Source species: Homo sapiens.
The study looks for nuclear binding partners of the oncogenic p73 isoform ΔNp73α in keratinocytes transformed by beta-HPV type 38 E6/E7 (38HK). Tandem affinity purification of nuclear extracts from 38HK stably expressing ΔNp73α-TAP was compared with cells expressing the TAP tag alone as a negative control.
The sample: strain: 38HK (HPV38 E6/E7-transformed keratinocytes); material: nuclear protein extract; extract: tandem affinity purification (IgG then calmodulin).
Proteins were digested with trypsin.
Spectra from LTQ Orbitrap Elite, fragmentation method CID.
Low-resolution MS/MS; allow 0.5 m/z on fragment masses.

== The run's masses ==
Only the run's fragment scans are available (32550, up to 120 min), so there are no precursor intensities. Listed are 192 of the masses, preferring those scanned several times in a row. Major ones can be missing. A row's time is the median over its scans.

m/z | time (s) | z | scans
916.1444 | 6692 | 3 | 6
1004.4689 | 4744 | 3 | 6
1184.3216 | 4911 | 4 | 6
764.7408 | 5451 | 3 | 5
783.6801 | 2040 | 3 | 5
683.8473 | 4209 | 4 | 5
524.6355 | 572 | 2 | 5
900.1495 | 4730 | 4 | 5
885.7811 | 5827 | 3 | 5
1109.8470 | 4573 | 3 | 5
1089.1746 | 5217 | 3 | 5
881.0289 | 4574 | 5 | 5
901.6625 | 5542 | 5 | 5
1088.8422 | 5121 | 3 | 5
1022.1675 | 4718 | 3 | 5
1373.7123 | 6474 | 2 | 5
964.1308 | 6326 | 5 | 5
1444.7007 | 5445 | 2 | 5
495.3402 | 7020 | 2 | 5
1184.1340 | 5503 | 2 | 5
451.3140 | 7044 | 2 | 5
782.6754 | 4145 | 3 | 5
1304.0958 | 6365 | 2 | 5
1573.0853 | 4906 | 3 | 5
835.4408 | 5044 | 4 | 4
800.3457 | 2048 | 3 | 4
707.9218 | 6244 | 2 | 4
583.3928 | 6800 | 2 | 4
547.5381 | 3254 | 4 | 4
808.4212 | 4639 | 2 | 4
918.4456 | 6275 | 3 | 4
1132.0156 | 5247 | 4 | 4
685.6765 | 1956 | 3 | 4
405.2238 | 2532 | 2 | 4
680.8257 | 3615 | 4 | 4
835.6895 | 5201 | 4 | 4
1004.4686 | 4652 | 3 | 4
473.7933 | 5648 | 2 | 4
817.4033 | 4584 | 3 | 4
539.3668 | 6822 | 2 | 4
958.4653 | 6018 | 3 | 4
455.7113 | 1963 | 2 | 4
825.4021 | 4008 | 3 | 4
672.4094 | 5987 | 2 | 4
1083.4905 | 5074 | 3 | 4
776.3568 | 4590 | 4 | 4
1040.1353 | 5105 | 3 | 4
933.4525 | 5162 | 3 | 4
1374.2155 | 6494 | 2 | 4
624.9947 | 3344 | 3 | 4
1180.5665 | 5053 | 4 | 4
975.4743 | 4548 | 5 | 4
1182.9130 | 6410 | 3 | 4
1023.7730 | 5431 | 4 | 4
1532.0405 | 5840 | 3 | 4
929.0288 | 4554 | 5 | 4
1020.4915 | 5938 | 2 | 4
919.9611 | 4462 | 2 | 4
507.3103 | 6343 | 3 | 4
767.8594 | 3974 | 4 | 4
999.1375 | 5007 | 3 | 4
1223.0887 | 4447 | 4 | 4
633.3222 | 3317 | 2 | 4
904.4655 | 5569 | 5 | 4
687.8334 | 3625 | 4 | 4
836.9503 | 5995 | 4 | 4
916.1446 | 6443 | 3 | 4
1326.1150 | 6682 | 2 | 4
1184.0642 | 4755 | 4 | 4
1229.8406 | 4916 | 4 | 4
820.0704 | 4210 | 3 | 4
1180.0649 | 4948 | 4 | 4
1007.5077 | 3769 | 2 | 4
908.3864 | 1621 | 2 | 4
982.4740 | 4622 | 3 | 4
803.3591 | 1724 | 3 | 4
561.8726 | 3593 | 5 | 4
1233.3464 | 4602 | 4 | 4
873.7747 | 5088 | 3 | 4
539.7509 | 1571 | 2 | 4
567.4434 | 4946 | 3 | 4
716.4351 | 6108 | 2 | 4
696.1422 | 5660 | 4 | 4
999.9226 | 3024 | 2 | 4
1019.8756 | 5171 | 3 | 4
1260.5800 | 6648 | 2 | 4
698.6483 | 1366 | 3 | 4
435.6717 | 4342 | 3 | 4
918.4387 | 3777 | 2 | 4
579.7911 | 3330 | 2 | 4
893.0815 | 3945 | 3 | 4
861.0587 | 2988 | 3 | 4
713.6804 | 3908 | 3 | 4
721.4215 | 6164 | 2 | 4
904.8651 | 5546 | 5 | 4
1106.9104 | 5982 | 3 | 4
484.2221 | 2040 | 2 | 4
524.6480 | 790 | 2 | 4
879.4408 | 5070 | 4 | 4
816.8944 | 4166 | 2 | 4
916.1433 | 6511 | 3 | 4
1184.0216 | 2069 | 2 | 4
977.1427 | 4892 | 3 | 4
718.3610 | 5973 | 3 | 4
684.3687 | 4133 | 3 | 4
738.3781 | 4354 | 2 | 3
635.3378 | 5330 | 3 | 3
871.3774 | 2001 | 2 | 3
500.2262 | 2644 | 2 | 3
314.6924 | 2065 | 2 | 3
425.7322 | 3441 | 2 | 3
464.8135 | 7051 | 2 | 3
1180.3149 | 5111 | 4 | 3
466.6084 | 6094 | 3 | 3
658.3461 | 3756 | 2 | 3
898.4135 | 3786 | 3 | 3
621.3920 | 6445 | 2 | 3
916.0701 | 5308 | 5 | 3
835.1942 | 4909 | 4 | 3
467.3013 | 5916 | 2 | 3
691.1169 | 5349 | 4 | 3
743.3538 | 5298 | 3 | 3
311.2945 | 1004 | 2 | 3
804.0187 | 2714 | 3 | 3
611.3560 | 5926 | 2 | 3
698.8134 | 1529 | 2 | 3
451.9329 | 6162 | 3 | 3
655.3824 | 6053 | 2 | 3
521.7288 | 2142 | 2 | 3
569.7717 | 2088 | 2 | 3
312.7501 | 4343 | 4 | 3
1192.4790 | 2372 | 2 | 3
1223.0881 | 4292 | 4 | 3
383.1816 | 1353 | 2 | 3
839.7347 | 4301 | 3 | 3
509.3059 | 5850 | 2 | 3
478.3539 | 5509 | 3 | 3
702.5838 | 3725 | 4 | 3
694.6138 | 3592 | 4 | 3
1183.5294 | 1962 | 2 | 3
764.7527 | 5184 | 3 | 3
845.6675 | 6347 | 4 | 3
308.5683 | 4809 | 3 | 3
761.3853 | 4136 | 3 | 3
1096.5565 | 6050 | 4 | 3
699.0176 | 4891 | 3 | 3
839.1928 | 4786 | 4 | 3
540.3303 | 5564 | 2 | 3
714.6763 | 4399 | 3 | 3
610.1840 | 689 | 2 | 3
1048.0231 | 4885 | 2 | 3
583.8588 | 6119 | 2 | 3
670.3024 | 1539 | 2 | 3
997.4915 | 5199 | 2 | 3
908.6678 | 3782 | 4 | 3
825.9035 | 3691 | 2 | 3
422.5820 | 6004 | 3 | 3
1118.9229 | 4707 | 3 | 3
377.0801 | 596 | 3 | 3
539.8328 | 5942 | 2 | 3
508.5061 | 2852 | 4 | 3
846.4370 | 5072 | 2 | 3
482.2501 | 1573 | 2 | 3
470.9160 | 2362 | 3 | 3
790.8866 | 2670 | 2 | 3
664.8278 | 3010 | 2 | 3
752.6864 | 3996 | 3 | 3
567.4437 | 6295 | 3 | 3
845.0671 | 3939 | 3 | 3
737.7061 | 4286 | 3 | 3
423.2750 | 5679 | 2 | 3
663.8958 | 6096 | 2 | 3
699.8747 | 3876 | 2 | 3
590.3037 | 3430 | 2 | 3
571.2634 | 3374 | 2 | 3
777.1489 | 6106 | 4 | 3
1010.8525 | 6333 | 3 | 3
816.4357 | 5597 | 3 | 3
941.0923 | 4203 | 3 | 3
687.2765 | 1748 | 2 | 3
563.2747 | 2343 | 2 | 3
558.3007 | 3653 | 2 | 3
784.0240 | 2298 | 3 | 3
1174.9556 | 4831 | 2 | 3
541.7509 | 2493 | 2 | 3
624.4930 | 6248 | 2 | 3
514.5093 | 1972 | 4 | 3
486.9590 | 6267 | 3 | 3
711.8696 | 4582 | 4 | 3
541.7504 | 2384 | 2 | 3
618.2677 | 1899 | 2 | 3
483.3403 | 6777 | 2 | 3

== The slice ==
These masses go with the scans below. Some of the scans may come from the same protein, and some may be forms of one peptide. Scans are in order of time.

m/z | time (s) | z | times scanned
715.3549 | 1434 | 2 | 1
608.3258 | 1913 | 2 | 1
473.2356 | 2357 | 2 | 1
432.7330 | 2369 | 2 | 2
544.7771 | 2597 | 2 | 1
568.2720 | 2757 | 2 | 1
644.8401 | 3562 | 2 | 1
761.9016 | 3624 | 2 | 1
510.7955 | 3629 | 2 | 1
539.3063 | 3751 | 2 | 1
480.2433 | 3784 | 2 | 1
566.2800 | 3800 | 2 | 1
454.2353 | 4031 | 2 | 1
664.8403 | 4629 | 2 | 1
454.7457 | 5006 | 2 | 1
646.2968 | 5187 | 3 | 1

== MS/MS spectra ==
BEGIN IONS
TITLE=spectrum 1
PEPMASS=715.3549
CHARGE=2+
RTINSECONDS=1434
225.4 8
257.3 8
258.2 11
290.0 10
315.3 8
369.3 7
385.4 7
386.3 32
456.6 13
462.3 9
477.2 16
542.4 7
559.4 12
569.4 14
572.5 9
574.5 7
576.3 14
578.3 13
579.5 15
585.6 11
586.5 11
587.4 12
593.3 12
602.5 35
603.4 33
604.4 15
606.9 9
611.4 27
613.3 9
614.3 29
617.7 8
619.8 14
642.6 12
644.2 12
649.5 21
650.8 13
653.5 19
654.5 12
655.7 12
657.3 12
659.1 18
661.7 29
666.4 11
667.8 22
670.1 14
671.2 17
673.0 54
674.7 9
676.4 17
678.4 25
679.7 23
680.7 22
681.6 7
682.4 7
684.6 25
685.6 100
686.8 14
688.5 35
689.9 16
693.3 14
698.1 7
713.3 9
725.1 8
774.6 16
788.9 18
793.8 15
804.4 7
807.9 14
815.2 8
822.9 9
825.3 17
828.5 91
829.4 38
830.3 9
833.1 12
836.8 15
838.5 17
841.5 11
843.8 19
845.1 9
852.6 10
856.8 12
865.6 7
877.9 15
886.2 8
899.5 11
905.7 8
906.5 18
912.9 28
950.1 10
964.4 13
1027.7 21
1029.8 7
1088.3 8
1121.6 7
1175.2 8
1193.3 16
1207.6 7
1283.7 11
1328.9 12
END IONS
Fragment ions: y5 (602.5), b5 (614.3), b6 (713.3), b7 (828.5), b8 (899.5), b9 (1027.7), b11 (1283.7), y2-H2O (257.3), y3-H2O (385.4), y3-NH3 (386.3), a2 (315.3), a5 (586.5), b7 isotope (829.4)
Assignment: (cam)-REEAAVDAQQQK
Probability: 0.15
Also possible: REE(cam)AAVDAQQQK [0.15]; RE(cam)EAAVDAQQQK [0.10]
The peaks do not settle the modification site.
Source protein: Plectin (PLEC, Q15149), if the peptide is right

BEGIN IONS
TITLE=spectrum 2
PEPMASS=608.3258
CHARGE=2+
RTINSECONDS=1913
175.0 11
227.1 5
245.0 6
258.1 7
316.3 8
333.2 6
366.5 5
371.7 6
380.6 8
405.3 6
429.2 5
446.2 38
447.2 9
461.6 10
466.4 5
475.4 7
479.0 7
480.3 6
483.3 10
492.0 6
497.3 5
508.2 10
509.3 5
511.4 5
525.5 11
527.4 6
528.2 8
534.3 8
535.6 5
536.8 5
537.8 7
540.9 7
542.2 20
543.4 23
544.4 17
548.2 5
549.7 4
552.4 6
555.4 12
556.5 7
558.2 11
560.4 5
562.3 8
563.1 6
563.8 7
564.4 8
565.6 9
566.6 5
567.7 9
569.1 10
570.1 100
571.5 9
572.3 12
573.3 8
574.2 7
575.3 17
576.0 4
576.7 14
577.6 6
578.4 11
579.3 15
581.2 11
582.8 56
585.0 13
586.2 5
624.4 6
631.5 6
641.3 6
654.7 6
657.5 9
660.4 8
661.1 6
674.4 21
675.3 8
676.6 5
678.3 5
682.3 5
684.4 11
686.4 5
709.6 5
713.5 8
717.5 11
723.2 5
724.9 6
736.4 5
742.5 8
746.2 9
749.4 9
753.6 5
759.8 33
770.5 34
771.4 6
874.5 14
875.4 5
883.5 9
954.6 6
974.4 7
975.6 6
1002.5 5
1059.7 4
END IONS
Fragment ions: y1 (175.0), y3 (333.2), y4 (446.2), y5 (575.3), y6 (674.4), y8 (874.5), y9 (1002.5), b4 (542.2), b5 (641.3), b6 (770.5), b7 (883.5), b8 (954.6), y5-NH3 (558.2), y4 isotope (447.2), y6 isotope (675.3), b6 isotope (771.4), y8 isotope (875.4)
Assignment: (cam)-RQAEVELASR
Probability: 0.70
Source protein: Plectin (PLEC, Q15149), if the peptide is right

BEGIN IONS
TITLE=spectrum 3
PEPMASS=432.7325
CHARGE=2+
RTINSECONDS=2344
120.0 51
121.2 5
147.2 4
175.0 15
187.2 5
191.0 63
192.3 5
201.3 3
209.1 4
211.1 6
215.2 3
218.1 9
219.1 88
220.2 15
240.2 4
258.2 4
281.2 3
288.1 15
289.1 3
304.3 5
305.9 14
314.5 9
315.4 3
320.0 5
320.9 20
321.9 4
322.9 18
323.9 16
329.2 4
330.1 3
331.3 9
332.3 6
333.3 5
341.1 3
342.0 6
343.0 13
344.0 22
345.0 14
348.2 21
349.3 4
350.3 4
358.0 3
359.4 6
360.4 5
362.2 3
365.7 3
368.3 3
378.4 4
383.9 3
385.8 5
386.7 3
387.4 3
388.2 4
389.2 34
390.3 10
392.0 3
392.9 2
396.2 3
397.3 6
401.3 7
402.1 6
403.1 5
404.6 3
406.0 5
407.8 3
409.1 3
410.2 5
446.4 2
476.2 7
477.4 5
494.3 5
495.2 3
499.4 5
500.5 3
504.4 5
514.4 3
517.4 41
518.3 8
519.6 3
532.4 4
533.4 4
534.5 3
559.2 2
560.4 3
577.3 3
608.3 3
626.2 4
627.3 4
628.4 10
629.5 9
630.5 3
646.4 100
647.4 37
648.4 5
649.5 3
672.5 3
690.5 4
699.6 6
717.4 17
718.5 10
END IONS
Fragment ions: y1 (175.0), y2 (288.1), y3 (389.2), y4 (517.4), y5 (646.4), y6 (717.4), b2 (219.1), b3 (348.2), b4 (476.2), b5 (577.3), b6 (690.5), y5-H2O (628.4), b5-H2O (559.2), a2 (191.0), y3 isotope (390.3), y4 isotope (518.3), y5 isotope (647.4), y6 isotope (718.5)
Assignment: FAEQTLR
Probability: 0.99
Source protein: Plectin (PLEC, Q15149)

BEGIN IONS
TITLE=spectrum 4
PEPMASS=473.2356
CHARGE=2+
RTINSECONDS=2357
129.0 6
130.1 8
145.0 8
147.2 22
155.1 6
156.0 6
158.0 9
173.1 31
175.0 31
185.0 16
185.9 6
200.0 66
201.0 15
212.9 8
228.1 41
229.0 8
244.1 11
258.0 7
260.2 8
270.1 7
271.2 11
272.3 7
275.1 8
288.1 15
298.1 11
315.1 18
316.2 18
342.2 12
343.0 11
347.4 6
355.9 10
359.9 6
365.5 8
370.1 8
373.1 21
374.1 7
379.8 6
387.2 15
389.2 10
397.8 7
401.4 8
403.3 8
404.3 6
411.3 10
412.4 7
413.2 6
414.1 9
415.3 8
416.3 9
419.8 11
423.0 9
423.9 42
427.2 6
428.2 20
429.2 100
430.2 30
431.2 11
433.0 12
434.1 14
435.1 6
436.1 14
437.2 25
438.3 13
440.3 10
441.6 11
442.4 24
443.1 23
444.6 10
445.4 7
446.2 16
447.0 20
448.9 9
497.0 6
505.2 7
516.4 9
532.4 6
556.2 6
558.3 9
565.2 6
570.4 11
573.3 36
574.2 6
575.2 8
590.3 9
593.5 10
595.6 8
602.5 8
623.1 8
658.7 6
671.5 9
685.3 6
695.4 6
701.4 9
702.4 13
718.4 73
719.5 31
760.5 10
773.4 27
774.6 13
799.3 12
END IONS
Fragment ions: y1 (147.2), y2 (275.1), y4 (516.4), y5 (573.3), y6 (702.4), y7 (773.4), y7++ (387.2), b1 (173.1), b2 (244.1), b3 (373.1), b5 (558.3), b7 (799.3), y1-NH3 (130.1), y5-NH3 (556.2), y6-NH3 (685.3), a1 (145.0), b3 isotope (374.1), y5 isotope (574.2)
Assignment: (carb)-EAEGQLQK
Probability: 0.90
Source protein: Plectin (PLEC, Q15149)

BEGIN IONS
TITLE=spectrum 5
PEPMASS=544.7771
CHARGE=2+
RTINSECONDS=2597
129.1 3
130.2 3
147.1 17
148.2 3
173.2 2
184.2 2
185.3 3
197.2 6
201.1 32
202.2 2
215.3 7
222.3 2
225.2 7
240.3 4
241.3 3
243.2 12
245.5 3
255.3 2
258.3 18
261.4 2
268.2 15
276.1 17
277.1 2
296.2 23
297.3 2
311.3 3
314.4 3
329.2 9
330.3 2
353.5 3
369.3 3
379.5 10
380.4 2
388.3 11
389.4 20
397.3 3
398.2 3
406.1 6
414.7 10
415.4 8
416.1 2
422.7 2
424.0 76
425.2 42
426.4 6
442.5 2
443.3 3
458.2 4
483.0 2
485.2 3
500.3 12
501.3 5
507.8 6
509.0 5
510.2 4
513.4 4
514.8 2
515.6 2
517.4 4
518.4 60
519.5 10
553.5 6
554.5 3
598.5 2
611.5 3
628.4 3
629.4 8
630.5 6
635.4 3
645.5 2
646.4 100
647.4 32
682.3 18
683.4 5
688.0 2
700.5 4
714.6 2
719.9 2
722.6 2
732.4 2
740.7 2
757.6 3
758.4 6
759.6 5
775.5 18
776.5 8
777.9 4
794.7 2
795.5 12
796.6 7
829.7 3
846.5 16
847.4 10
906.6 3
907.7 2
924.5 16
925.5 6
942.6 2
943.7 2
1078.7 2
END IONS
Fragment ions: y1 (147.1), y2 (276.1), y3 (389.4), y4 (518.4), y5 (646.4), y6 (775.5), y6++ (388.3), y7 (846.5), y7++ (424.0), b2 (243.2), b4 (443.3), b6 (700.5), y1-H2O (129.1), y1-NH3 (130.2), y2-H2O (258.3), y4-H2O (500.3), y5-H2O (628.4), y5-NH3 (629.4), y6-NH3 (758.4), b2-H2O (225.2), b3-H2O (296.2), b6-H2O (682.3), b7-H2O (795.5), b8-H2O (924.5), y4 isotope (519.5), y5 isotope (647.4), y6 isotope (776.5), b7-H2O isotope (796.6), y7 isotope (847.4)
Assignment: ELAEQELEK
Probability: 0.99
Source protein: Plectin (PLEC, Q15149)

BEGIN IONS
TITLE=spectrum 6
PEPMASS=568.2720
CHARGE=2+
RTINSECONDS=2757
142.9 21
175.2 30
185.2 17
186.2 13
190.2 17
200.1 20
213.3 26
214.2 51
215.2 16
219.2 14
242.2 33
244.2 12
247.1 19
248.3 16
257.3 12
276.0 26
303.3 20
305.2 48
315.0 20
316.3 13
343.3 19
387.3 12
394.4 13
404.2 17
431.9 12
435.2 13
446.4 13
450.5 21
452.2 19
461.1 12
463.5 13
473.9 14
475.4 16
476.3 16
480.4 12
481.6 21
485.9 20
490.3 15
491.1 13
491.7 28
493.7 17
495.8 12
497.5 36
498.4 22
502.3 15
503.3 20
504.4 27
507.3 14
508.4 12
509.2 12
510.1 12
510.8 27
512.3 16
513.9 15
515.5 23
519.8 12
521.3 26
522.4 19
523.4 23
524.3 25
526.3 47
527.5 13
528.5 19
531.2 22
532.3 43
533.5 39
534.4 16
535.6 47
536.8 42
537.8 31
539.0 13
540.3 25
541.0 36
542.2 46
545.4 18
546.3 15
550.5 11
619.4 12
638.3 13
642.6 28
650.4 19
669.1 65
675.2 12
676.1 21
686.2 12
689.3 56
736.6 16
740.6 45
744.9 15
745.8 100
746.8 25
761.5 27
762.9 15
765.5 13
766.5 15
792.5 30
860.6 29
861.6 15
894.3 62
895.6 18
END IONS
Fragment ions: y1 (175.2), y2 (303.3), y3 (450.5), y4 (521.3), y5 (650.4), y6 (765.5), y7 (894.3), b2 (242.2), a2 (214.2), a3 (343.3)
Assignment: (cam)-LAEDEAFQR
Probability: 0.35
Source protein: Plectin (PLEC, Q15149), if the peptide is right

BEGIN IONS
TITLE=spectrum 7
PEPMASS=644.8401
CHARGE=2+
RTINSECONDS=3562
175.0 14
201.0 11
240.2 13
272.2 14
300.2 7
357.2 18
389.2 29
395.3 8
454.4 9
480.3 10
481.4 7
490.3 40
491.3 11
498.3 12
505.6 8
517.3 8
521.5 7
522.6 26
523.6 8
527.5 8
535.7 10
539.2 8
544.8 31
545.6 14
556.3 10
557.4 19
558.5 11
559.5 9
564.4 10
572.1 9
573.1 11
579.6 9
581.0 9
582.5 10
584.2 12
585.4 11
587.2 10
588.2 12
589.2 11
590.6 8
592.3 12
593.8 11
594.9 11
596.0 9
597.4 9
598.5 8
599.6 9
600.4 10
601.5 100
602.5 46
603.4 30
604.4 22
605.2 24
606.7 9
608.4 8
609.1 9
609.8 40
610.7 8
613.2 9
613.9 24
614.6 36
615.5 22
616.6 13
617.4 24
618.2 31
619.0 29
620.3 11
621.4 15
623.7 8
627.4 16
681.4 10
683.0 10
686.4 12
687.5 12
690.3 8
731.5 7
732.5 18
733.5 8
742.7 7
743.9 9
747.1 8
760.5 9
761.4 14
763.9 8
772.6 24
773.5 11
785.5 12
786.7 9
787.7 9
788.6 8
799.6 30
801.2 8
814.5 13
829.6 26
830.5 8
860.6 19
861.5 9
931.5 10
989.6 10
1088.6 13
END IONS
Fragment ions: y3 (389.2), y4 (490.3), y5 (603.4), y6 (732.5), y7 (860.6), y8 (989.6), y9 (1088.6), y9++ (544.8), b3 (300.2), b6 (686.4), b5-H2O (539.2), a3 (272.2), y4 isotope (491.3), y6 isotope (733.5), y7 isotope (861.5)
Assignment: AQ(deam)VEQELTTLR
Probability: 0.98
Source protein: Plectin (PLEC, Q15149)

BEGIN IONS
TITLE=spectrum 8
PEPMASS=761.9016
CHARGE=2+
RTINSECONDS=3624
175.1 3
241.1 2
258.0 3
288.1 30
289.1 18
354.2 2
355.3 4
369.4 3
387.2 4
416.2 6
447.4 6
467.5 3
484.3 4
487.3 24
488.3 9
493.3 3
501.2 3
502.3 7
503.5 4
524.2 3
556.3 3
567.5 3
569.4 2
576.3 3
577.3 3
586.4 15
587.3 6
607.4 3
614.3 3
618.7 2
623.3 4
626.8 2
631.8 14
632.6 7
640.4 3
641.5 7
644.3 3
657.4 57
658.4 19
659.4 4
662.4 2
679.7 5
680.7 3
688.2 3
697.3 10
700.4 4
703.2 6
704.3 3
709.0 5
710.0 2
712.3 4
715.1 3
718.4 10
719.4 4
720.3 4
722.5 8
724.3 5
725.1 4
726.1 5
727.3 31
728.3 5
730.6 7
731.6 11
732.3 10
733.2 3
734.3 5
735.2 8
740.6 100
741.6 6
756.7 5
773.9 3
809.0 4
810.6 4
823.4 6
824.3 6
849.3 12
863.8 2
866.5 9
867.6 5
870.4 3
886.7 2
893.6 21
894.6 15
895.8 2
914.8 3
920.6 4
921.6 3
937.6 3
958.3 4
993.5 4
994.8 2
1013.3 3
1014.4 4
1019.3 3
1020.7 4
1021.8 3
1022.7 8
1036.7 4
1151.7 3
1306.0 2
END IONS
Fragment ions: y1 (175.1), y2 (288.1), y3 (416.2), y4 (487.3), y5 (586.4), y6 (657.4), y8 (893.6), y9 (1022.7), y10 (1151.7), y12++ (697.3), b4 (501.2), b7 (866.5), b8 (937.6), b9 (1036.7), y5-NH3 (569.4), b3-H2O (354.2), b7-NH3 (849.3), y4 isotope (488.3), y5 isotope (587.3), y6 isotope (658.4), b7 isotope (867.6), y8 isotope (894.6)
Assignment: (carb)-SLQEEHVAVAQLR
Probability: 0.65
Source protein: Plectin (PLEC, Q15149), if the peptide is right

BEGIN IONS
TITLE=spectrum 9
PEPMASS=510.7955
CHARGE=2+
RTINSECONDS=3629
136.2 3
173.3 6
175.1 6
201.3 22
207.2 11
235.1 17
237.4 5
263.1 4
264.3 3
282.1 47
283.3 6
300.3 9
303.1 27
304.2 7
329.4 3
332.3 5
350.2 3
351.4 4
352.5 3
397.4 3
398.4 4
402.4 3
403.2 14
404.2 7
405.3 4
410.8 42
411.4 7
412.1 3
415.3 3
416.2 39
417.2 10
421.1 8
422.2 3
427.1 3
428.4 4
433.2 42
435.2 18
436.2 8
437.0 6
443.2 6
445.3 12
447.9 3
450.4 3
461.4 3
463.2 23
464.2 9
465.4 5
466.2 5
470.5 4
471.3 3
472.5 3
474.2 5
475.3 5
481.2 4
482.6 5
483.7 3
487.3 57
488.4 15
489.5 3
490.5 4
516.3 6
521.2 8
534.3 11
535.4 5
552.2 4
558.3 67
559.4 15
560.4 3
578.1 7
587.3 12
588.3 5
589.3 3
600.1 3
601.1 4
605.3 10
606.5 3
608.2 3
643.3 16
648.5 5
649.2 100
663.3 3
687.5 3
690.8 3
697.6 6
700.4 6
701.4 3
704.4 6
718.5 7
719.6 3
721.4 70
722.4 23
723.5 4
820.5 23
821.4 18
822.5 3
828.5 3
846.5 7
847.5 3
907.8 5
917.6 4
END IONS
Fragment ions: y1 (175.1), y2 (303.1), y3 (416.2), y4 (487.3), y5 (558.3), y6 (721.4), y7 (820.5), y7++ (410.8), b2 (201.3), b3 (300.3), b4 (463.2), b5 (534.3), b6 (605.3), b7 (718.5), b8 (846.5), y6-NH3 (704.4), b3-H2O (282.1), b4-H2O (445.3), b5-H2O (516.3), b6-H2O (587.3), b7-H2O (700.4), b8-H2O (828.5), a4 (435.2), y3 isotope (417.2), b4 isotope (464.2), y4 isotope (488.4), b5 isotope (535.4), y5 isotope (559.4), b6-H2O isotope (588.3), b7-H2O isotope (701.4), b7 isotope (719.6), y6 isotope (722.4), b8 isotope (847.5)
Assignment: LSVYAALQR
Probability: 0.99
Source protein: Plectin (PLEC, Q15149)

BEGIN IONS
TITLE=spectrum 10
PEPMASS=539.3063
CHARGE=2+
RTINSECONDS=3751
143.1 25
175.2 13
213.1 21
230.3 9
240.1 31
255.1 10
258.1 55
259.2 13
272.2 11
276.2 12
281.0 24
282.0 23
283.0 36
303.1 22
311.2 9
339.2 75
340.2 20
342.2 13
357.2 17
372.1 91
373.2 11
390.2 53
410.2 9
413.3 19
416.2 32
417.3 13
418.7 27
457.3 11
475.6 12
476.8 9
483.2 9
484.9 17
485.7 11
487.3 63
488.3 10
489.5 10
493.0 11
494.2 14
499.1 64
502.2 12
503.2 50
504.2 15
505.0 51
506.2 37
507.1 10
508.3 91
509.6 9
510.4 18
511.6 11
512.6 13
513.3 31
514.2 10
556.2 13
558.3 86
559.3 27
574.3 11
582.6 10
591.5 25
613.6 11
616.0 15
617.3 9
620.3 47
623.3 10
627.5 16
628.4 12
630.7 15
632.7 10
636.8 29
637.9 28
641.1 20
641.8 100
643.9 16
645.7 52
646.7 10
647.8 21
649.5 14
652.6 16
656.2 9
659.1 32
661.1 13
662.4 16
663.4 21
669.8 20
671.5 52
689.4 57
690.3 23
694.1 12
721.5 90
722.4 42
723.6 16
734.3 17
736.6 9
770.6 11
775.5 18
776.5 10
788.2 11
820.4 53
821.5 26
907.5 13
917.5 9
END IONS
Compared with scan 9, the neutral mass is about 57.02 Da heavier. Recurring here: that scan's y1, y2, y3, y4, y5, y6 and y7. Shifted by that mass: that scan's b2 to 258.1, b3 to 357.2, b6 to 662.4, b7 to 775.5.
Fragment ions: y1 (175.2), y2 (303.1), y3 (416.2), y4 (487.3), y5 (558.3), y6 (721.5), y7 (820.4), y8 (907.5), b2 (258.1), b3 (357.2), b6 (662.4), b7 (775.5), b2-H2O (240.1), b3-H2O (339.2), a1 (143.1), y3 isotope (417.3), y4 isotope (488.3), y5 isotope (559.3), y6 isotope (722.4), b7 isotope (776.5), y7 isotope (821.5)
Assignment: (cam)-LSVYAALQR
Probability: 0.60
Source protein: Plectin (PLEC, Q15149), if the peptide is right

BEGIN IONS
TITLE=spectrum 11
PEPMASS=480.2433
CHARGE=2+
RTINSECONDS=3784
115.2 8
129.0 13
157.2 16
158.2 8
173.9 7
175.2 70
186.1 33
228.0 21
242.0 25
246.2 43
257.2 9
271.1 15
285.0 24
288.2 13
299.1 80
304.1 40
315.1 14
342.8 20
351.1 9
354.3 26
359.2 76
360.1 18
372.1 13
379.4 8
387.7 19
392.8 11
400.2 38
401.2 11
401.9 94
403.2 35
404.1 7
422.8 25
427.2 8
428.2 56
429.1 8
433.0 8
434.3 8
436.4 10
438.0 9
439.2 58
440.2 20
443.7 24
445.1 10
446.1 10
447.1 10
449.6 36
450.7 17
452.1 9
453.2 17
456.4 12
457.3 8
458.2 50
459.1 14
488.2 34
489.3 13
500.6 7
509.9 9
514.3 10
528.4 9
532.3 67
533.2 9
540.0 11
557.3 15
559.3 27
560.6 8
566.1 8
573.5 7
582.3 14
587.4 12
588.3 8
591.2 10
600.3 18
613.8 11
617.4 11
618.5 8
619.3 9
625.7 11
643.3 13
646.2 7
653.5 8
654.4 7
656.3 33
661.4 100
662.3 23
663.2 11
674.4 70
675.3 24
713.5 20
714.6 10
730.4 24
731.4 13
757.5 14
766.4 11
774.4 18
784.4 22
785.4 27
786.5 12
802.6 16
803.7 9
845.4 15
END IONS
Fragment ions: y1 (175.2), y2 (304.1), y3 (403.2), y4 (532.3), y5 (661.4), y6 (774.4), y7 (845.4), b1 (115.2), b2 (186.1), b3 (299.1), b4 (428.2), b5 (557.3), b6 (656.3), b7 (785.4), y4-H2O (514.3), y5-H2O (643.3), a3 (271.1), y3 isotope (404.1), b4 isotope (429.1), y4 isotope (533.2), y5 isotope (662.3), b7 isotope (786.5)
Assignment: (carb)-AALEEVER
Probability: 0.90
Source protein: Plectin (PLEC, Q15149)

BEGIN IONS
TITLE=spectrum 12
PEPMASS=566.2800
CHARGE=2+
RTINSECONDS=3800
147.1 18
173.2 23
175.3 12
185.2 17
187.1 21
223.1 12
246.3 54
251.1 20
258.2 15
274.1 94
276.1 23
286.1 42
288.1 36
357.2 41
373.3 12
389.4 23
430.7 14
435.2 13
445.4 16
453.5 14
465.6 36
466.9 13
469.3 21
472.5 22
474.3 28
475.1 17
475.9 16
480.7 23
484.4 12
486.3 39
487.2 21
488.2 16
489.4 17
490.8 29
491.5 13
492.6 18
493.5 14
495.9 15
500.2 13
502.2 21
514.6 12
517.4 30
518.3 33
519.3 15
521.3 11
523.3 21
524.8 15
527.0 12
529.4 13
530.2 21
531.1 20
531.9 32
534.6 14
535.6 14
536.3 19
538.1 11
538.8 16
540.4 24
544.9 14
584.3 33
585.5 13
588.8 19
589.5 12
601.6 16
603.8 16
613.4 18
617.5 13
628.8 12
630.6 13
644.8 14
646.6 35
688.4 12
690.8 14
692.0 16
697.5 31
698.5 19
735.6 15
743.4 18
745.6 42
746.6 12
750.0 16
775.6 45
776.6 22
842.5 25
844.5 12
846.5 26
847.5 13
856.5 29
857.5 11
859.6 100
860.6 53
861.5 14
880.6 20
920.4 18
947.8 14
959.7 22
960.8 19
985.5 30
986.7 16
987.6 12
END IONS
Relative to scan 5, this peptide measures about 43.01 Da heavier. The peaks in common include that scan's y1, y2, y3, y4, y5, y6 and y7. Moved by the same mass: that scan's b2 to 286.1, b4 to 486.3, b6 to 743.4.
Fragment ions: y1 (147.1), y2 (276.1), y3 (389.4), y4 (518.3), y5 (646.6), y6 (775.6), y7 (846.5), y8 (959.7), b1 (173.2), b2 (286.1), b3 (357.2), b4 (486.3), b6 (743.4), b7 (856.5), b8 (985.5), a2 or y2-H2O (258.2), y4 isotope (519.3), y6 isotope (776.6), y7 isotope (847.5), b7 isotope (857.5), b8 isotope (986.7)
Assignment: (carb)-ELAEQELEK
Probability: 0.90
Source protein: Plectin (PLEC, Q15149)

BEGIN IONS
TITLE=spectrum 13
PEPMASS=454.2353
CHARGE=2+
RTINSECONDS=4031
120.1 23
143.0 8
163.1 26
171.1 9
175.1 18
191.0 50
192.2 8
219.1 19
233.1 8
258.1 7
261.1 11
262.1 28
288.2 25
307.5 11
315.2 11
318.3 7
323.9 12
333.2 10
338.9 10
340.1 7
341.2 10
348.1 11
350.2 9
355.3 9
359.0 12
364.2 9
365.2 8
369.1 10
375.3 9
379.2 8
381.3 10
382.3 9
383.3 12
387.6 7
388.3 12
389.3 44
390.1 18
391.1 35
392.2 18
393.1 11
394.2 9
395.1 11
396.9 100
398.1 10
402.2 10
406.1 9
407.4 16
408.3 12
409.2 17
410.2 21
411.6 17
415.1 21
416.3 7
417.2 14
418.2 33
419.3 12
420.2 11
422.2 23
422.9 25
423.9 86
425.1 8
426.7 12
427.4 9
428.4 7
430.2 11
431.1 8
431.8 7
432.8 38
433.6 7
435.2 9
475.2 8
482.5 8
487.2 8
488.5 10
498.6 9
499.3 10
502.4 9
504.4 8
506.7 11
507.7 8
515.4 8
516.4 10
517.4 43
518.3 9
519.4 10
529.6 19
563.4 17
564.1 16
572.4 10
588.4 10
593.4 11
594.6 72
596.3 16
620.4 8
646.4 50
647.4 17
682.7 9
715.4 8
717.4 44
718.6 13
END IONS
Relative to scan 3, the neutral mass is about 43.01 Da heavier. The peaks in common include that scan's y1, y2, y3, y4, y5 and y6. Shifted by that mass: scan 3's b2 to 262.1, b3 to 391.1.
Fragment ions: y1 (175.1), y2 (288.2), y3 (389.3), y4 (517.4), y5 (646.4), y6 (717.4), b1 (191.0), b2 (262.1), b3 (391.1), b6-H2O (715.4), a1 (163.1), imm(F) (120.1), y4 isotope (518.3), y5 isotope (647.4), y6 isotope (718.6)
Assignment: (carb)-FAEQTLR
Probability: 0.90
Source protein: Plectin (PLEC, Q15149)

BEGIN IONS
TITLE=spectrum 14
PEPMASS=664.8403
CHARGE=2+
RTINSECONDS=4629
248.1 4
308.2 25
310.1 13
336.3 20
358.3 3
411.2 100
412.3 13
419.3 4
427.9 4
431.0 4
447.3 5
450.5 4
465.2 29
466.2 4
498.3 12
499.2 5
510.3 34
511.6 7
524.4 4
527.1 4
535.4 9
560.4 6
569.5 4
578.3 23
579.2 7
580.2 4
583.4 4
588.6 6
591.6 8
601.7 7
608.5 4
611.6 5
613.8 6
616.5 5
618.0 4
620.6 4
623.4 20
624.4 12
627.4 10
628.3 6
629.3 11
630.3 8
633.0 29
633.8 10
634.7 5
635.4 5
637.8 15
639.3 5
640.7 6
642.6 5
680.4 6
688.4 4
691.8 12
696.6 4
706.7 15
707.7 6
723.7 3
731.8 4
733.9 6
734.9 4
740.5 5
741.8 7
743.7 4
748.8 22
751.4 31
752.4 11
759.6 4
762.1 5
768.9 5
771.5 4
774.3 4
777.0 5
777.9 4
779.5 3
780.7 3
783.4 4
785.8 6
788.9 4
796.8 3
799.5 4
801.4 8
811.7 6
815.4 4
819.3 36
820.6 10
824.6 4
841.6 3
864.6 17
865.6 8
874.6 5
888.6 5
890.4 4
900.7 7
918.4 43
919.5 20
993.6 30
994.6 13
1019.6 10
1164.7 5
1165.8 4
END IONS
Fragment ions: y2 (310.1), y3 (411.2), y4 (510.3), y5 (623.4), y6 (751.4), y7 (864.6), y8 (993.6), b2 (336.3), b3 (465.2), b4 (578.3), b6 (819.3), b7 (918.4), b8 (1019.6), b5-H2O (688.4), b6-H2O (801.4), a2 (308.2), y3 isotope (412.3), b3 isotope (466.2), b4 isotope (579.2), y6 isotope (752.4), y7 isotope (865.6), b7 isotope (919.5), y8 isotope (994.6)
Assignment: (cam)-DYELQLVTYK
Probability: 0.75
Source protein: Plectin (PLEC, Q15149), if the peptide is right

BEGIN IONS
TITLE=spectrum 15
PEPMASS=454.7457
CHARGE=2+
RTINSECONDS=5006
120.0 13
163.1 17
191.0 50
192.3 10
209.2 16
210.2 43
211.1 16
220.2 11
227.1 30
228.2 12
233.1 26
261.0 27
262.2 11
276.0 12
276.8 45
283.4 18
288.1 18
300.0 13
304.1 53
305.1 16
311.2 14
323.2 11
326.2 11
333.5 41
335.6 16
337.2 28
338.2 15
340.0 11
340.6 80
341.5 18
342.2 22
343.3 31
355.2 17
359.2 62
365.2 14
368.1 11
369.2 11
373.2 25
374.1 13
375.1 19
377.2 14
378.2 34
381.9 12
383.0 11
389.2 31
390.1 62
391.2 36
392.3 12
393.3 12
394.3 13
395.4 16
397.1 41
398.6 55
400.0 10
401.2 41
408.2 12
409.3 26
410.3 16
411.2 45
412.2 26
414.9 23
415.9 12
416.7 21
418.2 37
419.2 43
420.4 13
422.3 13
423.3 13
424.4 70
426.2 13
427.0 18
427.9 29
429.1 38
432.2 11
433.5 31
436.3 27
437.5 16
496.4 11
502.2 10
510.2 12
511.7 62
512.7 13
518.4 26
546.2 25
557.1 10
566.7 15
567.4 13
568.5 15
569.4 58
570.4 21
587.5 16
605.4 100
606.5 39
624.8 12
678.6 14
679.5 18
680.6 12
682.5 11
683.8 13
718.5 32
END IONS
Fragment ions: y2 (288.1), y3 (389.2), y4 (518.4), y5 (605.4), y6 (718.5), b1 (191.0), b2 (304.1), b3-H2O (373.2), b4-H2O (502.2), a1 (163.1), imm(F) (120.0), y5 isotope (606.5)
Assignment: (carb)-FISETLR
Probability: 0.90
Source protein: Plectin (PLEC, Q15149)

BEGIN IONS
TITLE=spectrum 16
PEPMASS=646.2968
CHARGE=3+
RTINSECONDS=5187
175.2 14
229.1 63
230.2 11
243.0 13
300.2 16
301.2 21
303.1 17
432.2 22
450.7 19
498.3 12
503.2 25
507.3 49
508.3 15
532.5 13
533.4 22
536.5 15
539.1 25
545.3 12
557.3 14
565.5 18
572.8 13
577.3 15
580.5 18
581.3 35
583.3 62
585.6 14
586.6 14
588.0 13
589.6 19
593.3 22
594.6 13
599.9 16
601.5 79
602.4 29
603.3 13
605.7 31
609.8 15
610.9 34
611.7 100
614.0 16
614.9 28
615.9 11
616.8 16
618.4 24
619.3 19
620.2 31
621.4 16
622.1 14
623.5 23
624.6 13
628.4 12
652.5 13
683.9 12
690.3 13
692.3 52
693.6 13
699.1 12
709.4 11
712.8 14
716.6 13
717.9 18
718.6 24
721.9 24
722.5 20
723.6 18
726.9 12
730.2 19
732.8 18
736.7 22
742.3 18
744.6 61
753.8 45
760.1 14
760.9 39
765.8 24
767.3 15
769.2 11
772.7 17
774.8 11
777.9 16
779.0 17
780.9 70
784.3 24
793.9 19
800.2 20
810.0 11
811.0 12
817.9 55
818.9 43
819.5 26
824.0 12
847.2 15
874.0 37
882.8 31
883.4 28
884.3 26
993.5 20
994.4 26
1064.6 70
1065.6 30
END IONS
Fragment ions: y1 (175.2), y2 (303.1), y4 (507.3), y8 (994.4), y9++ (533.4), y12++ (717.9), y13++ (753.8), y15++ (882.8), b2 (301.2), b4 (503.2), b10++ (601.5), b13++ (744.6), b14++ (817.9), b6-NH3 (742.3), b3 or y3-H2O (432.2), y4 isotope (508.3)
Assignment: (carb)-EQMAQQLAEETQGFQR
Probability: 0.85
Source protein: Plectin (PLEC, Q15149)

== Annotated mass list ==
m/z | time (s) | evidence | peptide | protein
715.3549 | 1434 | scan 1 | (cam)-REEAAVDAQQQK (only a guess) | PLEC, if the peptide is right
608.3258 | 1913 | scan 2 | (cam)-RQAEVELASR (uncertain) | PLEC, if the peptide is right
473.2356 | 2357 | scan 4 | (carb)-EAEGQLQK | PLEC
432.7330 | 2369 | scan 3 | FAEQTLR | PLEC
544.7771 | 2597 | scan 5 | ELAEQELEK | PLEC
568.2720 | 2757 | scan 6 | (cam)-LAEDEAFQR (only a guess) | PLEC, if the peptide is right
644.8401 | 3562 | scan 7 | AQ(deam)VEQELTTLR | PLEC
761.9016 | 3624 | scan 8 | (carb)-SLQEEHVAVAQLR (uncertain) | PLEC, if the peptide is right
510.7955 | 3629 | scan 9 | LSVYAALQR | PLEC
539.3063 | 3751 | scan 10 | (cam)-LSVYAALQR (uncertain) | PLEC, if the peptide is right
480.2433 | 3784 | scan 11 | (carb)-AALEEVER | PLEC
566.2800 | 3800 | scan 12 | (carb)-ELAEQELEK | PLEC
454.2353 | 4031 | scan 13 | (carb)-FAEQTLR | PLEC
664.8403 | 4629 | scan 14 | (cam)-DYELQLVTYK (uncertain) | PLEC, if the peptide is right
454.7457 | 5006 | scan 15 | (carb)-FISETLR | PLEC
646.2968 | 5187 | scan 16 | (carb)-EQMAQQLAEETQGFQR | PLEC

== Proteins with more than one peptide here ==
- Scans 3, 4, 5, 7, 9, 11, 12, 13, 15 and 16: 8 peptides of Plectin (PLEC, Q15149). These scans cover residues 870-877, 1473-1479, 1825-1833, 2143-2150, 2310-2316, 2319-2329, 2488-2503 and 2847-2855 of its 4684 residues. Scans 1, 2, 6, 8, 10 and 14 may belong here too.